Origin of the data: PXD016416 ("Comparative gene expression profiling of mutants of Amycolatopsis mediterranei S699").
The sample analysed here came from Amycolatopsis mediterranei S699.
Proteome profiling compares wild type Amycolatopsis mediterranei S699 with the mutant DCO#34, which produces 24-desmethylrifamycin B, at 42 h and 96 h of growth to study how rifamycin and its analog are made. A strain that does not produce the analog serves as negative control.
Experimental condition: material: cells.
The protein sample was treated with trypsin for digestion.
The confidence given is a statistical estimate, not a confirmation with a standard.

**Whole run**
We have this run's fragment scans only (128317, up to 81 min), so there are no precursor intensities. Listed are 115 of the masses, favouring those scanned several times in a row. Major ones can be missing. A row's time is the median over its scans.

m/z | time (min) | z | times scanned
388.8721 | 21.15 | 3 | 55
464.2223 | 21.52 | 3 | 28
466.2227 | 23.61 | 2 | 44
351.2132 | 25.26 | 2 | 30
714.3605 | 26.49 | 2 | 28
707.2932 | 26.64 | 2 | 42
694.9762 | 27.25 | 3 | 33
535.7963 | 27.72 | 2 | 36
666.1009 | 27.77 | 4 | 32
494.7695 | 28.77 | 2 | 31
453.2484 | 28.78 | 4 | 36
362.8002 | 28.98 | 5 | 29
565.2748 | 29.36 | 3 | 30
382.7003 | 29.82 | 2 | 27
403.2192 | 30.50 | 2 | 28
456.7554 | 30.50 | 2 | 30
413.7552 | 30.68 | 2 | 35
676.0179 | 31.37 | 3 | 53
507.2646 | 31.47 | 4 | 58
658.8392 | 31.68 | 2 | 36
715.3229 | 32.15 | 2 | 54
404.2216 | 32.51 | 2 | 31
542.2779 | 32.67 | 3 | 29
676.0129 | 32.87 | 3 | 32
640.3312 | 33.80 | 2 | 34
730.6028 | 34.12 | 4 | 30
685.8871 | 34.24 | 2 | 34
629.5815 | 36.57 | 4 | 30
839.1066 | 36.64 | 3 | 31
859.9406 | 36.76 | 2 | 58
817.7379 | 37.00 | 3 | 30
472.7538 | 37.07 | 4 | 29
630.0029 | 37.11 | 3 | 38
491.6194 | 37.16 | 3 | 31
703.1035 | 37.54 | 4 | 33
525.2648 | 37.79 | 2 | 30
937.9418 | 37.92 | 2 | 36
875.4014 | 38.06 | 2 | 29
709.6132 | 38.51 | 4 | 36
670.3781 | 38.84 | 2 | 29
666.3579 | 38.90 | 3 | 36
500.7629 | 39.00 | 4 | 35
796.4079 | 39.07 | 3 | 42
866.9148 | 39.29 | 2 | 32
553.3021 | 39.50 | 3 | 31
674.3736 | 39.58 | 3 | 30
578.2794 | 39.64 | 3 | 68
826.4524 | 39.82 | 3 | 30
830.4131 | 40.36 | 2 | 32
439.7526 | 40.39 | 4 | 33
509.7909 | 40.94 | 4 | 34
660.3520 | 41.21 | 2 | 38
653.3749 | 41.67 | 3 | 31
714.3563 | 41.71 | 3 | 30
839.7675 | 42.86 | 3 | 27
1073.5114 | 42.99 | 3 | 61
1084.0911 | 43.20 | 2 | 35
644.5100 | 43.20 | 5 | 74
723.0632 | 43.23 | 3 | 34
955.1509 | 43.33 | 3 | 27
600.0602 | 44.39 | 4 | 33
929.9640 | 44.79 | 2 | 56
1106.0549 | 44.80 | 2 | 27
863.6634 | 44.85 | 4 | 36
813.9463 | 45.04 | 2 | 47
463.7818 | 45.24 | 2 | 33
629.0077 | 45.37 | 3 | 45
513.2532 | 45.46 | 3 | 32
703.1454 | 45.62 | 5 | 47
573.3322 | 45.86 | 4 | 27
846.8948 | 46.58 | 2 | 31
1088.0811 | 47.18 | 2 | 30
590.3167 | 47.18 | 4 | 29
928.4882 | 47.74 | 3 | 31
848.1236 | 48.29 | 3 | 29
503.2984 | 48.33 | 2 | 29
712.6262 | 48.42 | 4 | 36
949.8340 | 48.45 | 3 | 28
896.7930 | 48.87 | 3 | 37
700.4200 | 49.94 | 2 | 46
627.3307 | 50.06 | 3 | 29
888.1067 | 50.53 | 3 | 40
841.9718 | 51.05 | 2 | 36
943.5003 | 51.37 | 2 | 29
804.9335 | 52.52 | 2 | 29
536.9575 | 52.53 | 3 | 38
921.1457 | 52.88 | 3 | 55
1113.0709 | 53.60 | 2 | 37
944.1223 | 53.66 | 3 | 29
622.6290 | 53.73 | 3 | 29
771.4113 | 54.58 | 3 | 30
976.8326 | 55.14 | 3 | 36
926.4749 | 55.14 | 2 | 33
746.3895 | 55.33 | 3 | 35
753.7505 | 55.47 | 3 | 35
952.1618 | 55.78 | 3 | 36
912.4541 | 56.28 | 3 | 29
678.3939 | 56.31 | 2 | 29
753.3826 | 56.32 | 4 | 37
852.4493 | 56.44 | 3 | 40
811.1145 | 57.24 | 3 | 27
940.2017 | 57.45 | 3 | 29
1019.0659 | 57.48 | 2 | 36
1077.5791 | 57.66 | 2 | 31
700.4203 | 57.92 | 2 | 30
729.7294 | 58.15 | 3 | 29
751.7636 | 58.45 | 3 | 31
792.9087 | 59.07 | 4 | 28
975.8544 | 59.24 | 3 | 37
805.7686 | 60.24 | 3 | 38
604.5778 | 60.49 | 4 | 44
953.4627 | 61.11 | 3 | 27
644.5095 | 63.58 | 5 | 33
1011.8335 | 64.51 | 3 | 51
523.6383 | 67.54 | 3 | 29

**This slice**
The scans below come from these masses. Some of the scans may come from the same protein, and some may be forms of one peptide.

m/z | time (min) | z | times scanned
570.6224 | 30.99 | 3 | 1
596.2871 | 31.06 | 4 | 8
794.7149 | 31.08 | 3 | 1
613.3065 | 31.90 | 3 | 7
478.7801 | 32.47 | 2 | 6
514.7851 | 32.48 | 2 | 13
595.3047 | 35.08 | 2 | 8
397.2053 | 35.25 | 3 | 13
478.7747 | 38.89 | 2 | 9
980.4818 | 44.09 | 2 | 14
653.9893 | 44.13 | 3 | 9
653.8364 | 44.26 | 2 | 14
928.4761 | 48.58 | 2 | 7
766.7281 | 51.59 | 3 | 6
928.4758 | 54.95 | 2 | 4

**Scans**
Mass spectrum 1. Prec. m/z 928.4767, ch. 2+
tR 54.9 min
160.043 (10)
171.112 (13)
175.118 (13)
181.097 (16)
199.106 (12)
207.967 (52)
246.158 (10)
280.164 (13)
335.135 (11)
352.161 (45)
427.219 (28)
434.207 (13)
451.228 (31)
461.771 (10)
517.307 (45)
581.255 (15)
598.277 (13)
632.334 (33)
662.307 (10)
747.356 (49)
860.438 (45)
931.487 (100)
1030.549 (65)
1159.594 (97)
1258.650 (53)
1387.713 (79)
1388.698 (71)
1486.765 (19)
Assignments:
y1	175.118
y2	246.158
y5	517.307
y6	632.334
y7	747.356
y8	860.438
y9	931.487
y10	1030.549
y11	1159.594
y12	1258.650
y13	1387.713
y14	1486.765
b6	598.277
b4-H2O	352.161
b5-H2O	451.228
b6-NH3	581.255
int. VA	171.112
int. PT-H2O	181.097
int. PT	199.106
int. PTVE	427.219
Rank 1: GNPTVEVEVALDDGTLAR [99%]

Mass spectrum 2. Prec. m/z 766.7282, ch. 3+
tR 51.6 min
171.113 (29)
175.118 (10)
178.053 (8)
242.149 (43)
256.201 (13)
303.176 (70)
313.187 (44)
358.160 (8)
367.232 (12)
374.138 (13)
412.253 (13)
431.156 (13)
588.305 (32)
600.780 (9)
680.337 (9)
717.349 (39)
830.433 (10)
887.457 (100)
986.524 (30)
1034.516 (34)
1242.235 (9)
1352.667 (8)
Assignments:
y1	175.118
y2	303.176
y5	588.305
y6	717.349
y7	830.433
y8	887.457
y9	986.524
y12(2+)	680.337
b2	171.113
b3	242.149
b4	313.187
b5	412.253
y13-CH4SO	1352.667
int. LDE	358.160
int. PEM(ox)	374.138
int. GPEM(ox)	431.156
Rank 1: AVAAVLDEIGPEM(ox)VGIEAVDQR [99%]

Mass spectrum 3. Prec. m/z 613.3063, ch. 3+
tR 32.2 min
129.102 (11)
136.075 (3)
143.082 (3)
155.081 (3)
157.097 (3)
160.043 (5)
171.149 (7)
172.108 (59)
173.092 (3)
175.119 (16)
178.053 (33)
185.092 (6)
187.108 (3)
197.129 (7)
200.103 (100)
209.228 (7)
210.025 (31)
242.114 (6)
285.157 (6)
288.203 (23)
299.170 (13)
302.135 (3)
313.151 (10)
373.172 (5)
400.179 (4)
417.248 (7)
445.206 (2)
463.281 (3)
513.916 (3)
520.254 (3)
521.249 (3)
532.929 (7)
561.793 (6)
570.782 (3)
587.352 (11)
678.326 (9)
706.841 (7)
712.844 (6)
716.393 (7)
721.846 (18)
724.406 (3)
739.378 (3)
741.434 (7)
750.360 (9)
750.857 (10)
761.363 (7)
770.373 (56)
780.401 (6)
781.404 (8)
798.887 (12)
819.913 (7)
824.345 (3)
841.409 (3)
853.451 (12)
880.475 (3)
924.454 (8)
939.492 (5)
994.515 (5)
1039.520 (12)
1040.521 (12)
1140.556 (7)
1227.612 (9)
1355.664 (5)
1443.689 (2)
Assignments: none made
Rank 1: not identified

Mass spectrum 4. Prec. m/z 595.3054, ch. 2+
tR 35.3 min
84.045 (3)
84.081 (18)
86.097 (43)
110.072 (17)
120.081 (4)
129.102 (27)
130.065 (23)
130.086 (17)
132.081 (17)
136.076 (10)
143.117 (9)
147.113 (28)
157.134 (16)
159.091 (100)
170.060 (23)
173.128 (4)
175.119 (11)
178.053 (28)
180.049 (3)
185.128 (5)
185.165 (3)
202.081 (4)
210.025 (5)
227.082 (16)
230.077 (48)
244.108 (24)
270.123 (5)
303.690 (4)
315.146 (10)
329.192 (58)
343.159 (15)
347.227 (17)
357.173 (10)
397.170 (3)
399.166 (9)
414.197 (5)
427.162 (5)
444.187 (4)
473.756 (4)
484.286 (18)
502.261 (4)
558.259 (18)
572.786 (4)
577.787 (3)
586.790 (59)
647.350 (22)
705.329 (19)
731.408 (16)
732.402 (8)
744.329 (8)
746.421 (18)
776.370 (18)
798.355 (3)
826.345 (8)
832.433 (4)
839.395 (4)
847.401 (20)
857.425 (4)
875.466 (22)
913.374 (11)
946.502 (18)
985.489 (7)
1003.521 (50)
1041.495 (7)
Assignments:
y1	147.113
y3	347.227
y4	484.286
y5	647.350
y6	746.421
y7	875.466
y8	946.502
y8(2+)	473.756
y9	1003.521
y9(2+)	502.261
b2	244.108
b3	315.146
b4	444.187
y1-H2O	129.102
y1-NH3	130.086
precursor-NH3(2+)	586.790
immonium E-H2O	84.045
immonium K-NH3	84.081
immonium L/I	86.097
immonium H	110.072
immonium Y	136.076
immonium W	159.091
Rank 1: WGAEVYHSLK [99%]

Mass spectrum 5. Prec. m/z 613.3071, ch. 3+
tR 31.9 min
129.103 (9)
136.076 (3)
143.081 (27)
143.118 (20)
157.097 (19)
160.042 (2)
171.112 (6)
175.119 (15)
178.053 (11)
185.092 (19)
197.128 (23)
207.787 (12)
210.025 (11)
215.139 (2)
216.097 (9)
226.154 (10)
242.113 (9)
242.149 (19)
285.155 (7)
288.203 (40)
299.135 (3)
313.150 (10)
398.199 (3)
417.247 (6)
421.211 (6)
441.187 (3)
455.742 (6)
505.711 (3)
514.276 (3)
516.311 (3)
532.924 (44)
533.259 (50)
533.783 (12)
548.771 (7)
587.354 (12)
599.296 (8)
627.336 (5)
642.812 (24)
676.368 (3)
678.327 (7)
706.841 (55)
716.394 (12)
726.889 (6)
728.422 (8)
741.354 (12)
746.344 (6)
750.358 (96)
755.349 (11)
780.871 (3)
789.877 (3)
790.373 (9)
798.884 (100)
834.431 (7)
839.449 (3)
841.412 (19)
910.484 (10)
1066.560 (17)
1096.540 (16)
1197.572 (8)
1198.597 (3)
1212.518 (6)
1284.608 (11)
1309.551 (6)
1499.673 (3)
Assignments:
y1	175.119
y2	288.203
y3	417.247
y4	516.311
y5	587.354
y6	716.394
y7	910.484
y7(2+)	455.742
y9	1096.540
y9(2+)	548.771
y10	1197.572
y10(2+)	599.296
y11	1284.608
y11(2+)	642.812
y12(2+)	678.327
y13(2+)	706.841
y14(2+)	750.358
y15(2+)	798.884
y15(3+)	532.924
b2	143.081
b3	242.149
y14-H2O(2+)	741.354
y15-H2O(2+)	789.877
y15-NH3(2+)	790.373
int. AV-CO	143.118
int. PS-CO	157.097
int. AV	171.112
int. PS	185.092
int. VP	197.128
int. SGA	216.097
int. PSG	242.113
int. PSGA	313.150
y15(3+) M+1	533.259
Rank 1: AAVPSGASTGEH(cam)EAVELR [75%]

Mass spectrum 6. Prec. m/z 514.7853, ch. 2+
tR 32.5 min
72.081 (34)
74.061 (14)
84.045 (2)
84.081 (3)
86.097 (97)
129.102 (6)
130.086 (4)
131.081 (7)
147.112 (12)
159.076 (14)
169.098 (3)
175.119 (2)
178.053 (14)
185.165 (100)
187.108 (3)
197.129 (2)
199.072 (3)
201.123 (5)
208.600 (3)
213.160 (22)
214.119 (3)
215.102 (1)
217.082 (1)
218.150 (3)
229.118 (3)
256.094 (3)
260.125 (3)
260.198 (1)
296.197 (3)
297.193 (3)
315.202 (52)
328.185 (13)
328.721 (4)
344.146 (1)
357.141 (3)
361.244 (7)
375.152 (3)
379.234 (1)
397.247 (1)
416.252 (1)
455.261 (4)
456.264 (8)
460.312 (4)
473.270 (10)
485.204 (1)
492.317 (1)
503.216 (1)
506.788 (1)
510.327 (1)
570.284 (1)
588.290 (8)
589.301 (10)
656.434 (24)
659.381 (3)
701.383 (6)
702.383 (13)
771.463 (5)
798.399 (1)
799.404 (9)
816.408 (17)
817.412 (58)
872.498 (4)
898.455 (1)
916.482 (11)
Assignments:
y1	147.112
y2	218.150
y3	315.202
y4	416.252
y5	473.270
y7	701.383
y8	816.408
b2	213.160
b3	328.185
y1-H2O	129.102
y1-NH3	130.086
y2-NH3	201.123
y3-H2O	297.193
y5-H2O	455.261
y6-H2O	570.284
y8-H2O	798.399
y9-NH3	898.455
a2	185.165
int. GT-CO	131.081
int. GT	159.076
int. PA	169.098
int. VD-CO	187.108
int. VD	215.102
int. DL	229.118
int. DLD	344.146
immonium V	72.081
immonium T	74.061
immonium K-NH3	84.081
immonium L/I	86.097
Rank 1: LVDLDGTPAK [99%]

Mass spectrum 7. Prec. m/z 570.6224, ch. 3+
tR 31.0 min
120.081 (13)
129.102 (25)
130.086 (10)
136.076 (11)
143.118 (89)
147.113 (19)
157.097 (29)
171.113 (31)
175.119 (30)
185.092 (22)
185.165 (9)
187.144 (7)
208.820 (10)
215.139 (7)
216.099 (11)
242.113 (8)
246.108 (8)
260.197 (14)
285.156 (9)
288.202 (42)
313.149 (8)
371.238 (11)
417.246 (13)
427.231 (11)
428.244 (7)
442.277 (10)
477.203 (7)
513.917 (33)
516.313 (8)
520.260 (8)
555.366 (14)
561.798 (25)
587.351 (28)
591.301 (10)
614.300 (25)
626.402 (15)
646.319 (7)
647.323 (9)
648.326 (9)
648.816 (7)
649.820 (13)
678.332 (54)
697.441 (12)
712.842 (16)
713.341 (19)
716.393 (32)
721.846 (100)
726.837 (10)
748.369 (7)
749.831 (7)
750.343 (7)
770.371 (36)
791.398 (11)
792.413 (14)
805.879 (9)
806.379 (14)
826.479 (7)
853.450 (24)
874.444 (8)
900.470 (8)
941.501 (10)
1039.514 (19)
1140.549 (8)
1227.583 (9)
Assignments:
y1	175.119
y2	288.202
y3	417.246
y4	516.313
y5	587.351
y6	716.393
y7	853.450
y7(2+)	427.231
y9	1039.514
y9(2+)	520.260
y11	1227.583
y11(2+)	614.300
y12(2+)	649.820
y13(2+)	678.332
y14(2+)	721.846
y15(2+)	770.371
y15(3+)	513.917
b2	171.113
y14-H2O(2+)	712.842
a2	143.118
int. PS-CO	157.097
int. PS	185.092
int. SGA	216.099
int. PSG	242.113
int. STG	246.108
int. PSGA	313.149
y14-H2O(2+) M+1	713.341
Rank 1: AVPSGASTGEHEAVELR [99%]

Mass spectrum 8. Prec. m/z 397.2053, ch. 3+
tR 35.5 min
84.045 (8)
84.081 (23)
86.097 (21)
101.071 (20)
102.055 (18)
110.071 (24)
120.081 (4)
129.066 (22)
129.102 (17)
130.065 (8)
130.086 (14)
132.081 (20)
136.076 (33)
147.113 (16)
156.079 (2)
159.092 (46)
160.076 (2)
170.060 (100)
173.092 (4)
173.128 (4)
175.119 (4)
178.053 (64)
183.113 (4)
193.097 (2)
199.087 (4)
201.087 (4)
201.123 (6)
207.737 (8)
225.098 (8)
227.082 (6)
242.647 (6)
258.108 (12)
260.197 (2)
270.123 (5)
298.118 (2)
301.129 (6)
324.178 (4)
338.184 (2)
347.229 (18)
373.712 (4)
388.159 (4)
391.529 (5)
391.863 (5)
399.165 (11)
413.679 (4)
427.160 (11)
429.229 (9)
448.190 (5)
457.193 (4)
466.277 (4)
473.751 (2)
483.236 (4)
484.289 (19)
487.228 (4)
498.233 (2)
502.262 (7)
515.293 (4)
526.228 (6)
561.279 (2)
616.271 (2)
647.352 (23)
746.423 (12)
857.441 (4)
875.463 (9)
The same neutral mass as scan 4, at another charge and at about the same time. Shared peaks include scan 4's y1, y3, y4, y5, y6, y7, y8(2+) and y9(2+).
Assignments:
y1	147.113
y2	260.197
y3	347.229
y4	484.289
y4(2+)	242.647
y5	647.352
y5(2+)	324.178
y6	746.423
y6(2+)	373.712
y7	875.463
y8(2+)	473.751
y9(2+)	502.262
y1-H2O	129.102
y1-NH3	130.086
y4-H2O	466.277
y7-H2O	857.441
y7-H2O(2+)	429.229
precursor-NH3(3+)	391.529
int. GAE	258.108
int. HSL	338.184
int. YHS	388.159
int. VYHS	487.228
immonium E-H2O	84.045
immonium K-NH3	84.081
immonium L/I	86.097
immonium E	102.055
immonium H	110.071
immonium Y	136.076
immonium W	159.092
precursor-NH3(3+) M+1	391.863
Rank 1: WGAEVYHSLK [99%]

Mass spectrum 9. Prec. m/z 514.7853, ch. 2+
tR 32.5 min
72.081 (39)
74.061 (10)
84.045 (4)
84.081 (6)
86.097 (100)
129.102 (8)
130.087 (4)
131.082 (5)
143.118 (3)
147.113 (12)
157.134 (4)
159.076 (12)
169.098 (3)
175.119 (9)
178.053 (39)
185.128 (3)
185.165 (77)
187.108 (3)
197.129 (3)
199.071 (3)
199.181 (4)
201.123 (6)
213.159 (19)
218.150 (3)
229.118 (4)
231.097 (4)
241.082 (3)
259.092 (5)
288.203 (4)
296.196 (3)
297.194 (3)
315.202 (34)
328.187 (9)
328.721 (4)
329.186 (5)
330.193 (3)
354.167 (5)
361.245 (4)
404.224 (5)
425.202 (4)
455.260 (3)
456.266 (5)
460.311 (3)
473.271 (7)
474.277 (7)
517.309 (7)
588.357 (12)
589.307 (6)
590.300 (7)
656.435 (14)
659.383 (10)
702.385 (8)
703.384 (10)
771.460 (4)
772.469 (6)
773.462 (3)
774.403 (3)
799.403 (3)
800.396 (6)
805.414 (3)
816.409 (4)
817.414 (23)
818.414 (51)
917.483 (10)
Same precursor as scan 6 and at about the same time. Recurring here: scan 6's b2, b3, y1, y2, y3, y5 and y8.
Assignments:
y1	147.113
y2	218.150
y3	315.202
y5	473.271
y8	816.409
b2	213.159
b3	328.187
y1-H2O	129.102
y1-NH3	130.087
y2-NH3	201.123
y3-H2O	297.194
y5-H2O	455.260
a2	185.165
int. GT-CO	131.082
int. GT	159.076
int. PA	169.098
int. DL	229.118
immonium V	72.081
immonium T	74.061
immonium K-NH3	84.081
immonium L/I	86.097
Rank 1: LVDLDGTPAK [99%]
Further peaks fit a co-eluting peptide: EELAAITQR [z=2] - y1 175.119, b2 259.092, y3 404.224, y4 517.309, y6 659.383, y7 772.469

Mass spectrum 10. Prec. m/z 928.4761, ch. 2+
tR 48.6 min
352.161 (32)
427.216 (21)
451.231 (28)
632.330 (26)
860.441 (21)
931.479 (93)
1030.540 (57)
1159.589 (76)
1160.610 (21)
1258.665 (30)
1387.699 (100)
Same precursor as scan 1, but 6 min earlier. Recurring here: that scan's y6, y8, y9, y10, y11, y12 and y13.
Assignments:
y6	632.330
y8	860.441
y9	931.479
y10	1030.540
y11	1159.589
y12	1258.665
y13	1387.699
b4-H2O	352.161
b5-H2O	451.231
int. PTVE	427.216
Rank 1: GNPTVEVEVALDDGTLAR [90%]

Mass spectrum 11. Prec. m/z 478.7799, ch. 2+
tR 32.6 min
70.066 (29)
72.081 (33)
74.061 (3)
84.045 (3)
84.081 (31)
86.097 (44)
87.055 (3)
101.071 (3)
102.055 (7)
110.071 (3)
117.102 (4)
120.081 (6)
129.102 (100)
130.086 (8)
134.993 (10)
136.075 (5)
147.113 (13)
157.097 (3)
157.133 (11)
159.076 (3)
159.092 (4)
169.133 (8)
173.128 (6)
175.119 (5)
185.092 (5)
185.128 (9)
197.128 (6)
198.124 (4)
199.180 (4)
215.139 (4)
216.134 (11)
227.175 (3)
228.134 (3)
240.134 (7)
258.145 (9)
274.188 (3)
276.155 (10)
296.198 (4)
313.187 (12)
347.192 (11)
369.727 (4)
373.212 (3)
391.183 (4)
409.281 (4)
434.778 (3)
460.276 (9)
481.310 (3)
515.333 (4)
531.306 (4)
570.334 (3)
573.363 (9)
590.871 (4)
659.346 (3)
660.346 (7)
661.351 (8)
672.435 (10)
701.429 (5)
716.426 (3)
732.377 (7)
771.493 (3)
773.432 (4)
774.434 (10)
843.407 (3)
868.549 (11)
Assignments:
y1	175.119
y6	659.346
b2	185.128
a2	157.133
immonium V	72.081
immonium E-H2O	84.045
immonium L/I	86.097
immonium Q	101.071
immonium E	102.055
Rank 1: ALIEQVGAR [90%]

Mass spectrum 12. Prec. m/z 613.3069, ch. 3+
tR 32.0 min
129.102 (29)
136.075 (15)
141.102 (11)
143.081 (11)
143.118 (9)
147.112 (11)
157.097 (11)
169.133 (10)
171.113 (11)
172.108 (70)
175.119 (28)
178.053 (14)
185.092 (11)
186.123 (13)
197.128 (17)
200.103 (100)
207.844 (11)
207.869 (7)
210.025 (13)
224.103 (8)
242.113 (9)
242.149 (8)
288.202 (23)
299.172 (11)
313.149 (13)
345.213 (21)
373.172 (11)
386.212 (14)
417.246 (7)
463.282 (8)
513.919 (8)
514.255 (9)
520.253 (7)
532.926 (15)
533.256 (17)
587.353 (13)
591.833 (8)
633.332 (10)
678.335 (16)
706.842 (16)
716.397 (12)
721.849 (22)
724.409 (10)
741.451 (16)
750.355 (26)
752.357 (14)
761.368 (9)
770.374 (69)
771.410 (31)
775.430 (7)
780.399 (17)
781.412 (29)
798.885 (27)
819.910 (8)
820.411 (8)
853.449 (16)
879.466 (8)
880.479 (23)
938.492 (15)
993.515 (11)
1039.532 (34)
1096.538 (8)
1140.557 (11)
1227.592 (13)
Assignments: none made
Rank 1: unidentified

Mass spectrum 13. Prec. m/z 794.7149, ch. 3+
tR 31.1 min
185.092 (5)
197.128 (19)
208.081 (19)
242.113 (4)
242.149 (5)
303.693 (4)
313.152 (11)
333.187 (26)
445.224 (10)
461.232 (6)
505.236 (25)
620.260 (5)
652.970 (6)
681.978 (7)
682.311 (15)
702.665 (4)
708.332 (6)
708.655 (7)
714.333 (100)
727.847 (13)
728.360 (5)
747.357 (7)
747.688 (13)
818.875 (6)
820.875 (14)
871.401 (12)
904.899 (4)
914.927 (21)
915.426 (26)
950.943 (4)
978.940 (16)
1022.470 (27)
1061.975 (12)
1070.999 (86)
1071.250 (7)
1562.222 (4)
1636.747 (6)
Assignments:
y3	333.187
y5	505.236
y6	620.260
y8(2+)	445.224
y13(2+)	727.847
y15(2+)	820.875
y16(2+)	871.401
y17(2+)	914.927
y19(2+)	978.940
y20(2+)	1022.470
y21(2+)	1070.999
y21(3+)	714.333
b3	242.149
b16(2+)	747.357
y21-H2O(2+)	1061.975
int. PS	185.092
int. VP	197.128
int. PSG	242.113
int. PSGA	313.152
y17(2+) M+1	915.426
Rank 1: AAVPSGASTGEHEAVELRDGDTGR [90%]

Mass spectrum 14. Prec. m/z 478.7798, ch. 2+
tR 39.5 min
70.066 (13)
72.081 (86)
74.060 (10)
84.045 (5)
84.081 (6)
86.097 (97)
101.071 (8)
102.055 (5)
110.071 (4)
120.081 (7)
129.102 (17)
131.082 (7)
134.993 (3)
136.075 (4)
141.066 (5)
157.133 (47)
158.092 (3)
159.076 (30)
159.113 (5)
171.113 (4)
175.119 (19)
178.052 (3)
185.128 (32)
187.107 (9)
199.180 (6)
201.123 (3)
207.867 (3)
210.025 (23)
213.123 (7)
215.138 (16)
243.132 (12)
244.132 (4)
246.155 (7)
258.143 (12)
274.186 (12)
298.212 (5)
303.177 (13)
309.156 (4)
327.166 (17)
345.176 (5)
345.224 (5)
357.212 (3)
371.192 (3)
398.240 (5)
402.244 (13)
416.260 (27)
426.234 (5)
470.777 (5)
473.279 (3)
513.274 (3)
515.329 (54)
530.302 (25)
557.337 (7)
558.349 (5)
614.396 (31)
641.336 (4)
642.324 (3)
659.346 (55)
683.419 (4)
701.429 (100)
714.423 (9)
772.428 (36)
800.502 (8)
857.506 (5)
The same precursor as scan 11, but 7 min later. The peaks in common include scan 11's b2, y1 and y6.
Assignments:
y1	175.119
y2	246.155
y3	303.177
y4	402.244
y5	530.302
y6	659.346
y7	772.428
b2	185.128
b3	298.212
y1-NH3	158.092
y5-NH3	513.274
y6-H2O	641.336
y6-NH3	642.324
a2	157.133
int. IE-CO	215.138
int. IE	243.132
int. IEQ	371.192
immonium V	72.081
immonium E-H2O	84.045
immonium L/I	86.097
immonium Q	101.071
immonium E	102.055
Rank 1: ALIEQVGAR [99%]

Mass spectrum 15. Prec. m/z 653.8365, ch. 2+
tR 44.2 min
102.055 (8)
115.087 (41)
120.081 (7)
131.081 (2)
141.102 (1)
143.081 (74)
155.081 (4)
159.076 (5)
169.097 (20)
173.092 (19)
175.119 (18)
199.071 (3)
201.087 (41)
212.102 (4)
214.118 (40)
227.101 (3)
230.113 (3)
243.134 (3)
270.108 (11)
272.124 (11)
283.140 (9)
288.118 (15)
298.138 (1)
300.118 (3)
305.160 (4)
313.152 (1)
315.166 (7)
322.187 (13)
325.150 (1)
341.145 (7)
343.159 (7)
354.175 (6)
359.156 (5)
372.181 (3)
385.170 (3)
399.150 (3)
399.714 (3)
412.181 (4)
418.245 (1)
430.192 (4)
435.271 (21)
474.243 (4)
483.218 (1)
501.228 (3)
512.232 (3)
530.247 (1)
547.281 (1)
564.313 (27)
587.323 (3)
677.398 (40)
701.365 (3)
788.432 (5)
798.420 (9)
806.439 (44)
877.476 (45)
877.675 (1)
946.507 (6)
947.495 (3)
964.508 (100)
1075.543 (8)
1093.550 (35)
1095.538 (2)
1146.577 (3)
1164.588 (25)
Assignments:
y1	175.119
y2	322.187
y3	435.271
y4	564.313
y5	677.398
y6	806.439
y7	877.476
y8	964.508
y9	1093.550
y9(2+)	547.281
y10	1164.588
b2	143.081
b3	214.118
b4	343.159
b5	430.192
b6	501.228
y2-NH3	305.160
y3-NH3	418.245
y6-H2O	788.432
y8-NH3(2+)	474.243
y9-H2O	1075.543
y10-H2O	1146.577
b4-H2O	325.150
b5-H2O	412.181
b6-H2O	483.218
a2	115.087
a4	315.166
int. SA-CO	131.081
int. SA	159.076
int. AE-CO	173.092
int. AE	201.087
int. EL	243.134
int. AES-H2O	270.108
int. AAE	272.124
int. AES	288.118
int. AAES	359.156
immonium E	102.055
immonium F	120.081
Rank 1: AAAESAELELFR [99%]

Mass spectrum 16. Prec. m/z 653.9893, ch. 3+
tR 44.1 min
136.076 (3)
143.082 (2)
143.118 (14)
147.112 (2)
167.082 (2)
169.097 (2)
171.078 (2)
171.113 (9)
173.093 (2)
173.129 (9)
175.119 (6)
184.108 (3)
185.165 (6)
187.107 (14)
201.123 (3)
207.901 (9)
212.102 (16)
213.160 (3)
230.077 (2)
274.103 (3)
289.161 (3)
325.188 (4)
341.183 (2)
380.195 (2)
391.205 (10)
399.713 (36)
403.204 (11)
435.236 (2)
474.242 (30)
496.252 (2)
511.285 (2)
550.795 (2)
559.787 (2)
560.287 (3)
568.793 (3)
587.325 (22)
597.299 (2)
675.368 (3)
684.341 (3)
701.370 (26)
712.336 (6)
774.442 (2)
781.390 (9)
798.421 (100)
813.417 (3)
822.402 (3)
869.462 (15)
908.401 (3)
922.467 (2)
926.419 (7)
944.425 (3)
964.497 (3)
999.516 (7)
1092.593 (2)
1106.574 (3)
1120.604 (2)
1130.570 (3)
Assignments:
y1	175.119
y2	289.161
y3	403.204
y4	474.242
y5	587.325
y6	701.370
y7	798.421
y7(2+)	399.713
y8	869.462
y8(2+)	435.236
y11	1130.570
b2	171.113
b11	944.425
y6-NH3	684.341
y7-NH3	781.390
y7-NH3(2+)	391.205
b4-H2O	341.183
b6-H2O	511.285
b11-H2O	926.419
a2	143.118
int. AP	169.097
int. LS-CO	173.129
int. PN-CO	184.108
int. LS	201.123
int. PN	212.102
int. PNL	325.188
Rank 1: GLSTGLGDEGGFAPNLANNR [99%]

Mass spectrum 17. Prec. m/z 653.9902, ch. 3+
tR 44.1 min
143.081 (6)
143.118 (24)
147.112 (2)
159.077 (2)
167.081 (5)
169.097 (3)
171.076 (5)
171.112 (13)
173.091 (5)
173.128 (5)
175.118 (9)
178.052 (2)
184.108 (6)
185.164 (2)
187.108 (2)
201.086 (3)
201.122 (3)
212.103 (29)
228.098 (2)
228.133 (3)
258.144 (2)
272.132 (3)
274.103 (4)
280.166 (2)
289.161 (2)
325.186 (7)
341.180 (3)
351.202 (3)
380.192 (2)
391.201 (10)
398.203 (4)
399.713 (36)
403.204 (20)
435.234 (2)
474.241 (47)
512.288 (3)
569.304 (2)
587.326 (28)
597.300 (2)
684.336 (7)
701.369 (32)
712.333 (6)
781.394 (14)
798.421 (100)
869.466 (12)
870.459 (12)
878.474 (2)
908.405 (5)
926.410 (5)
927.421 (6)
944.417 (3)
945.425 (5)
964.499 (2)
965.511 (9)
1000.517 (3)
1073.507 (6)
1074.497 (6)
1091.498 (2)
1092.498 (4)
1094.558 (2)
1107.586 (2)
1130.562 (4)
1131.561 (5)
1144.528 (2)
Same precursor as scan 16 and at about the same time. Shared peaks include scan 16's y3, y4, y5, y6, y7, y7(2+), y8(2+) and y11.
Assignments:
y1	175.118
y2	289.161
y3	403.204
y4	474.241
y5	587.326
y6	701.369
y7	798.421
y7(2+)	399.713
y8(2+)	435.234
y11	1130.562
b2	171.112
b3	258.144
b12	1091.498
y2-NH3	272.132
y6-NH3	684.336
y7-NH3	781.394
y7-NH3(2+)	391.201
b4-H2O	341.180
b5-H2O	398.203
b11-H2O	926.410
b13-H2O	1144.528
a2	143.118
int. TG	159.077
int. AP	169.097
int. LS-CO	173.128
int. PN-CO	184.108
int. LS	201.122
int. PN	212.103
int. NL	228.133
int. PNL	325.186
y11 M+1	1131.561
Rank 1: GLSTGLGDEGGFAPNLANNR [99%]

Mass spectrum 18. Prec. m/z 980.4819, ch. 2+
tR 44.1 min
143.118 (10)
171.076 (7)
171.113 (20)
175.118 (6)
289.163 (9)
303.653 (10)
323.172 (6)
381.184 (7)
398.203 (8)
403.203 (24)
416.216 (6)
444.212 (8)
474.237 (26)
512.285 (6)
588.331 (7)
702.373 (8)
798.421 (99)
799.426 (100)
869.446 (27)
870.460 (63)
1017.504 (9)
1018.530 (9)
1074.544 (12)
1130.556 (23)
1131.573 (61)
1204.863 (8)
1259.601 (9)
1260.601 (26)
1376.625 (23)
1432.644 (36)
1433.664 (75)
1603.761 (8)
Same neutral mass as scan 17, in a different charge state and at about the same time. Recurring here: scan 17's b2, y1, y2, y3, y4, y7 and y11.
Assignments:
y1	175.118
y2	289.163
y3	403.203
y4	474.237
y7	798.421
y8	869.446
y11	1130.556
b2	171.113
b5	416.216
b14	1259.601
b5-H2O	398.203
a2	143.118
y7 M+1	799.426
Rank 1: GLSTGLGDEGGFAPNLANNR [99%]

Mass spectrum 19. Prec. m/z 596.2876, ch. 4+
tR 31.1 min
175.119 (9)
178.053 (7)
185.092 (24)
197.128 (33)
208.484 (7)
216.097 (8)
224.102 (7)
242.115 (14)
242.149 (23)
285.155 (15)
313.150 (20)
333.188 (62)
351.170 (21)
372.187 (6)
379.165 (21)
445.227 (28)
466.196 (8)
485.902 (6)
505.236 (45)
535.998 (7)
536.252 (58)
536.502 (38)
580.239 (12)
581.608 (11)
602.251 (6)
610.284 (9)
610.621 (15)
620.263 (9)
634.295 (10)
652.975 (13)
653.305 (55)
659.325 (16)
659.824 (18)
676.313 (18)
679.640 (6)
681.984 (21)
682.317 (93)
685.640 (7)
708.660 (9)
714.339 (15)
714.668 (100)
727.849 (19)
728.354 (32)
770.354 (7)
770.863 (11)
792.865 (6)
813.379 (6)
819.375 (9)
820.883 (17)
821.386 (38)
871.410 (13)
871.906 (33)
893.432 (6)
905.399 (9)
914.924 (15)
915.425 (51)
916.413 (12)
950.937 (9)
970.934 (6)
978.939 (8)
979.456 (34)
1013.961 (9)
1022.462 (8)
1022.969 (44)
Same neutral mass as scan 13, in a different charge state and at about the same time. Shared peaks include scan 13's y8(2+), y13(2+), y15(2+), y16(2+), y17(2+), y19(2+), y20(2+) and y21(3+).
Assignments:
y1	175.119
y3	333.188
y5	505.236
y6	620.263
y8(2+)	445.227
y12(2+)	659.325
y13(2+)	727.849
y15(2+)	820.883
y16(2+)	871.410
y17(2+)	914.924
y17(3+)	610.284
y19(2+)	978.939
y19(3+)	652.975
y20(2+)	1022.462
y20(3+)	681.984
y21(3+)	714.339
y21(4+)	535.998
b3	242.149
y4-NH3(2+)	216.097
y6-H2O	602.251
y20-NH3(2+)	1013.961
int. PSG-H2O	224.102
int. PSG	242.115
int. PSGA	313.150
y17(3+) M+1	610.621
y12(2+) M+1	659.824
y13(2+) M+1	728.354
Rank 1: AAVPSGASTGEHEAVELRDGDTGR [99%]

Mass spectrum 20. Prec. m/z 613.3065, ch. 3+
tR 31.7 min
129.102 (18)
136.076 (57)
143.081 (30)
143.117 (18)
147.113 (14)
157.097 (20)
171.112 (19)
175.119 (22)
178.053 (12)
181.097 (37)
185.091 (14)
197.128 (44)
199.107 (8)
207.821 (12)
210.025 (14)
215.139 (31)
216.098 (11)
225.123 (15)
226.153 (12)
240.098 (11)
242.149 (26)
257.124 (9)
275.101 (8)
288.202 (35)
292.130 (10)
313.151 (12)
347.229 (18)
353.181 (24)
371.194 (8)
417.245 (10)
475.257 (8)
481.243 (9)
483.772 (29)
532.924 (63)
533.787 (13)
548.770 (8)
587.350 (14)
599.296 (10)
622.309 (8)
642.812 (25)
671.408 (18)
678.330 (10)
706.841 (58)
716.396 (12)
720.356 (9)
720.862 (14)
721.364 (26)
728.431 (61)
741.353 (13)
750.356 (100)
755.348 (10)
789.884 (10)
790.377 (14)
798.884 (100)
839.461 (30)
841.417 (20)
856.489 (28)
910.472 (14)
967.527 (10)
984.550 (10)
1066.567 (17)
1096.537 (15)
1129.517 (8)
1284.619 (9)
Compared with scan 7, the neutral mass is about 128.05 Da heavier. Recurring here: that scan's y1, y2, y3, y5 and y6. Moved by the same mass, divided by the ion's charge: scan 7's y11(2+) to 678.330 (y12(2+) here).
Assignments:
y1	175.119
y2	288.202
y3	417.245
y5	587.350
y6	716.396
y7	910.472
y9	1096.537
y9(2+)	548.770
y10(2+)	599.296
y11	1284.619
y11(2+)	642.812
y12(2+)	678.330
y13(2+)	706.841
y14(2+)	750.356
y15(2+)	798.884
y15(3+)	532.924
b2	143.081
b3	242.149
y14-H2O(2+)	741.353
y15-H2O(2+)	789.884
y15-NH3(2+)	790.377
int. SGA	216.098
int. PSGA	313.151
Rank 1: AAVPSGASTGEH(cam)EAVELR [85%]

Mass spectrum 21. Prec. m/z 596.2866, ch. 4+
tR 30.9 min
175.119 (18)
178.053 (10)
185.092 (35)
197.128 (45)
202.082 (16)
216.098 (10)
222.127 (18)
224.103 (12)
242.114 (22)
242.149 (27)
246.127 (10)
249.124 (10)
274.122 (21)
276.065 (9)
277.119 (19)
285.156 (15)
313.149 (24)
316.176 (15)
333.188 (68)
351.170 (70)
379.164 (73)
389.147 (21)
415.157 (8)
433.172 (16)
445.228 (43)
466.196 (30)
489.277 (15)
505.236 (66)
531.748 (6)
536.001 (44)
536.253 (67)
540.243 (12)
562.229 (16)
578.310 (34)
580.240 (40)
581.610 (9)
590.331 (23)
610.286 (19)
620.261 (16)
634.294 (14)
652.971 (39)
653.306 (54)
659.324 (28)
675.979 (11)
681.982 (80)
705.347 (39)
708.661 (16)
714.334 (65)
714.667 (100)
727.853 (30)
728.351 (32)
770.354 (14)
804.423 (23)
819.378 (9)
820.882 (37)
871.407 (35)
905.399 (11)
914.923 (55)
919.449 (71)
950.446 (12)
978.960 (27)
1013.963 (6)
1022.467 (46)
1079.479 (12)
The same precursor as scan 19 and at about the same time. Recurring here: scan 19's y17(2+), y17(3+), y19(2+), y19(3+), y20(2+), y20(3+), y21(3+) and y21(4+).
Assignments:
y1	175.119
y3	333.188
y5	505.236
y6	620.261
y8(2+)	445.228
y12(2+)	659.324
y13(2+)	727.853
y15(2+)	820.882
y16(2+)	871.407
y17(2+)	914.923
y17(3+)	610.286
y18(2+)	950.446
y19(2+)	978.960
y19(3+)	652.971
y20(2+)	1022.467
y20(3+)	681.982
y21(3+)	714.334
y21(4+)	536.001
b3	242.149
y4-NH3(2+)	216.098
y20-NH3(2+)	1013.963
int. PSG-H2O	224.103
int. PSG	242.114
int. PSGA	313.149
y21(4+) M+1	536.253
y19(3+) M+1	653.306
y21(3+) M+1	714.667
y13(2+) M+1	728.351
Rank 1: AAVPSGASTGEHEAVELRDGDTGR [99%]

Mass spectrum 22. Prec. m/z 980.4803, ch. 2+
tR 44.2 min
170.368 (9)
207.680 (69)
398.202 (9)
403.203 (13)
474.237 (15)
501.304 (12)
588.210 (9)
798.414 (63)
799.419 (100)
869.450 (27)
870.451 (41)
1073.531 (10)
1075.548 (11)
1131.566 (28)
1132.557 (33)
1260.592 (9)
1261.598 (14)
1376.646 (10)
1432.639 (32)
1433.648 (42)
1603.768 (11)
Same neutral mass as scan 16, at another charge and at about the same time. Shared peaks include scan 16's y3, y4, y7 and y8.
Assignments:
y3	403.203
y4	474.237
y7	798.414
y8	869.450
y10	1073.531
b5-H2O	398.202
Rank 1: GLSTGLGDEGGFAPNLANNR [90%]

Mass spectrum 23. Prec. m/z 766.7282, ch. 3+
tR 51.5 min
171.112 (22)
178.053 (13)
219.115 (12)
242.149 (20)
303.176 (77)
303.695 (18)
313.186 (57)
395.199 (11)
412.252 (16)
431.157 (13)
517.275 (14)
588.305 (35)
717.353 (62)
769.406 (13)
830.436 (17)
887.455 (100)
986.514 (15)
Same precursor as scan 2 and at about the same time. Recurring here: scan 2's b4, b5, y2, y5, y6, y7, y8 and y9.
Assignments:
y2	303.176
y4	517.275
y5	588.305
y6	717.353
y7	830.436
y8	887.455
y9	986.514
b2	171.112
b3	242.149
b4	313.186
b5	412.252
b8	769.406
int. GPEM(ox)	431.157
Rank 1: AVAAVLDEIGPEM(ox)VGIEAVDQR [99%]

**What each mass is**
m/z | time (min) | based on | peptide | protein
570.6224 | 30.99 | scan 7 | AVPSGASTGEHEAVELR | eno
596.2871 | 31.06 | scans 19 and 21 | AAVPSGASTGEHEAVELRDGDTGR | eno
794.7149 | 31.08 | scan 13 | AAVPSGASTGEHEAVELRDGDTGR | eno
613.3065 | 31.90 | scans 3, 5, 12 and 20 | AAVPSGASTGEH(cam)EAVELR | eno
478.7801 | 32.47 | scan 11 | ALIEQVGAR | eno
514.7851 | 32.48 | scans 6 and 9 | LVDLDGTPAK | eno
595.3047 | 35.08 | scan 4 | WGAEVYHSLK | eno
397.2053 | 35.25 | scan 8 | WGAEVYHSLK | eno
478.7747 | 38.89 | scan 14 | ALIEQVGAR | eno
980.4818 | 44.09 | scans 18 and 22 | GLSTGLGDEGGFAPNLANNR | eno
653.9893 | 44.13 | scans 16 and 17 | GLSTGLGDEGGFAPNLANNR | eno
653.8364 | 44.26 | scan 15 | AAAESAELELFR | eno
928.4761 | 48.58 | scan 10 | GNPTVEVEVALDDGTLAR | eno
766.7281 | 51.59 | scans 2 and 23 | AVAAVLDEIGPEM(ox)VGIEAVDQR | eno
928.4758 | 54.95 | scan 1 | GNPTVEVEVALDDGTLAR | eno

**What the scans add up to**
- Scans 1, 2, 4, 6, 7, 8, 9, 10, 11, 13, 14, 15, 16, 17, 18, 19, 20, 21, 22 and 23: 10 peptides of Enolase (eno, A0A9R0UDF2). These scans cover residues 2-10, 17-58, 67-88, 94-103, 121-132, 181-190 and 197-216 of its 428 residues. Scan 5 may belong here too.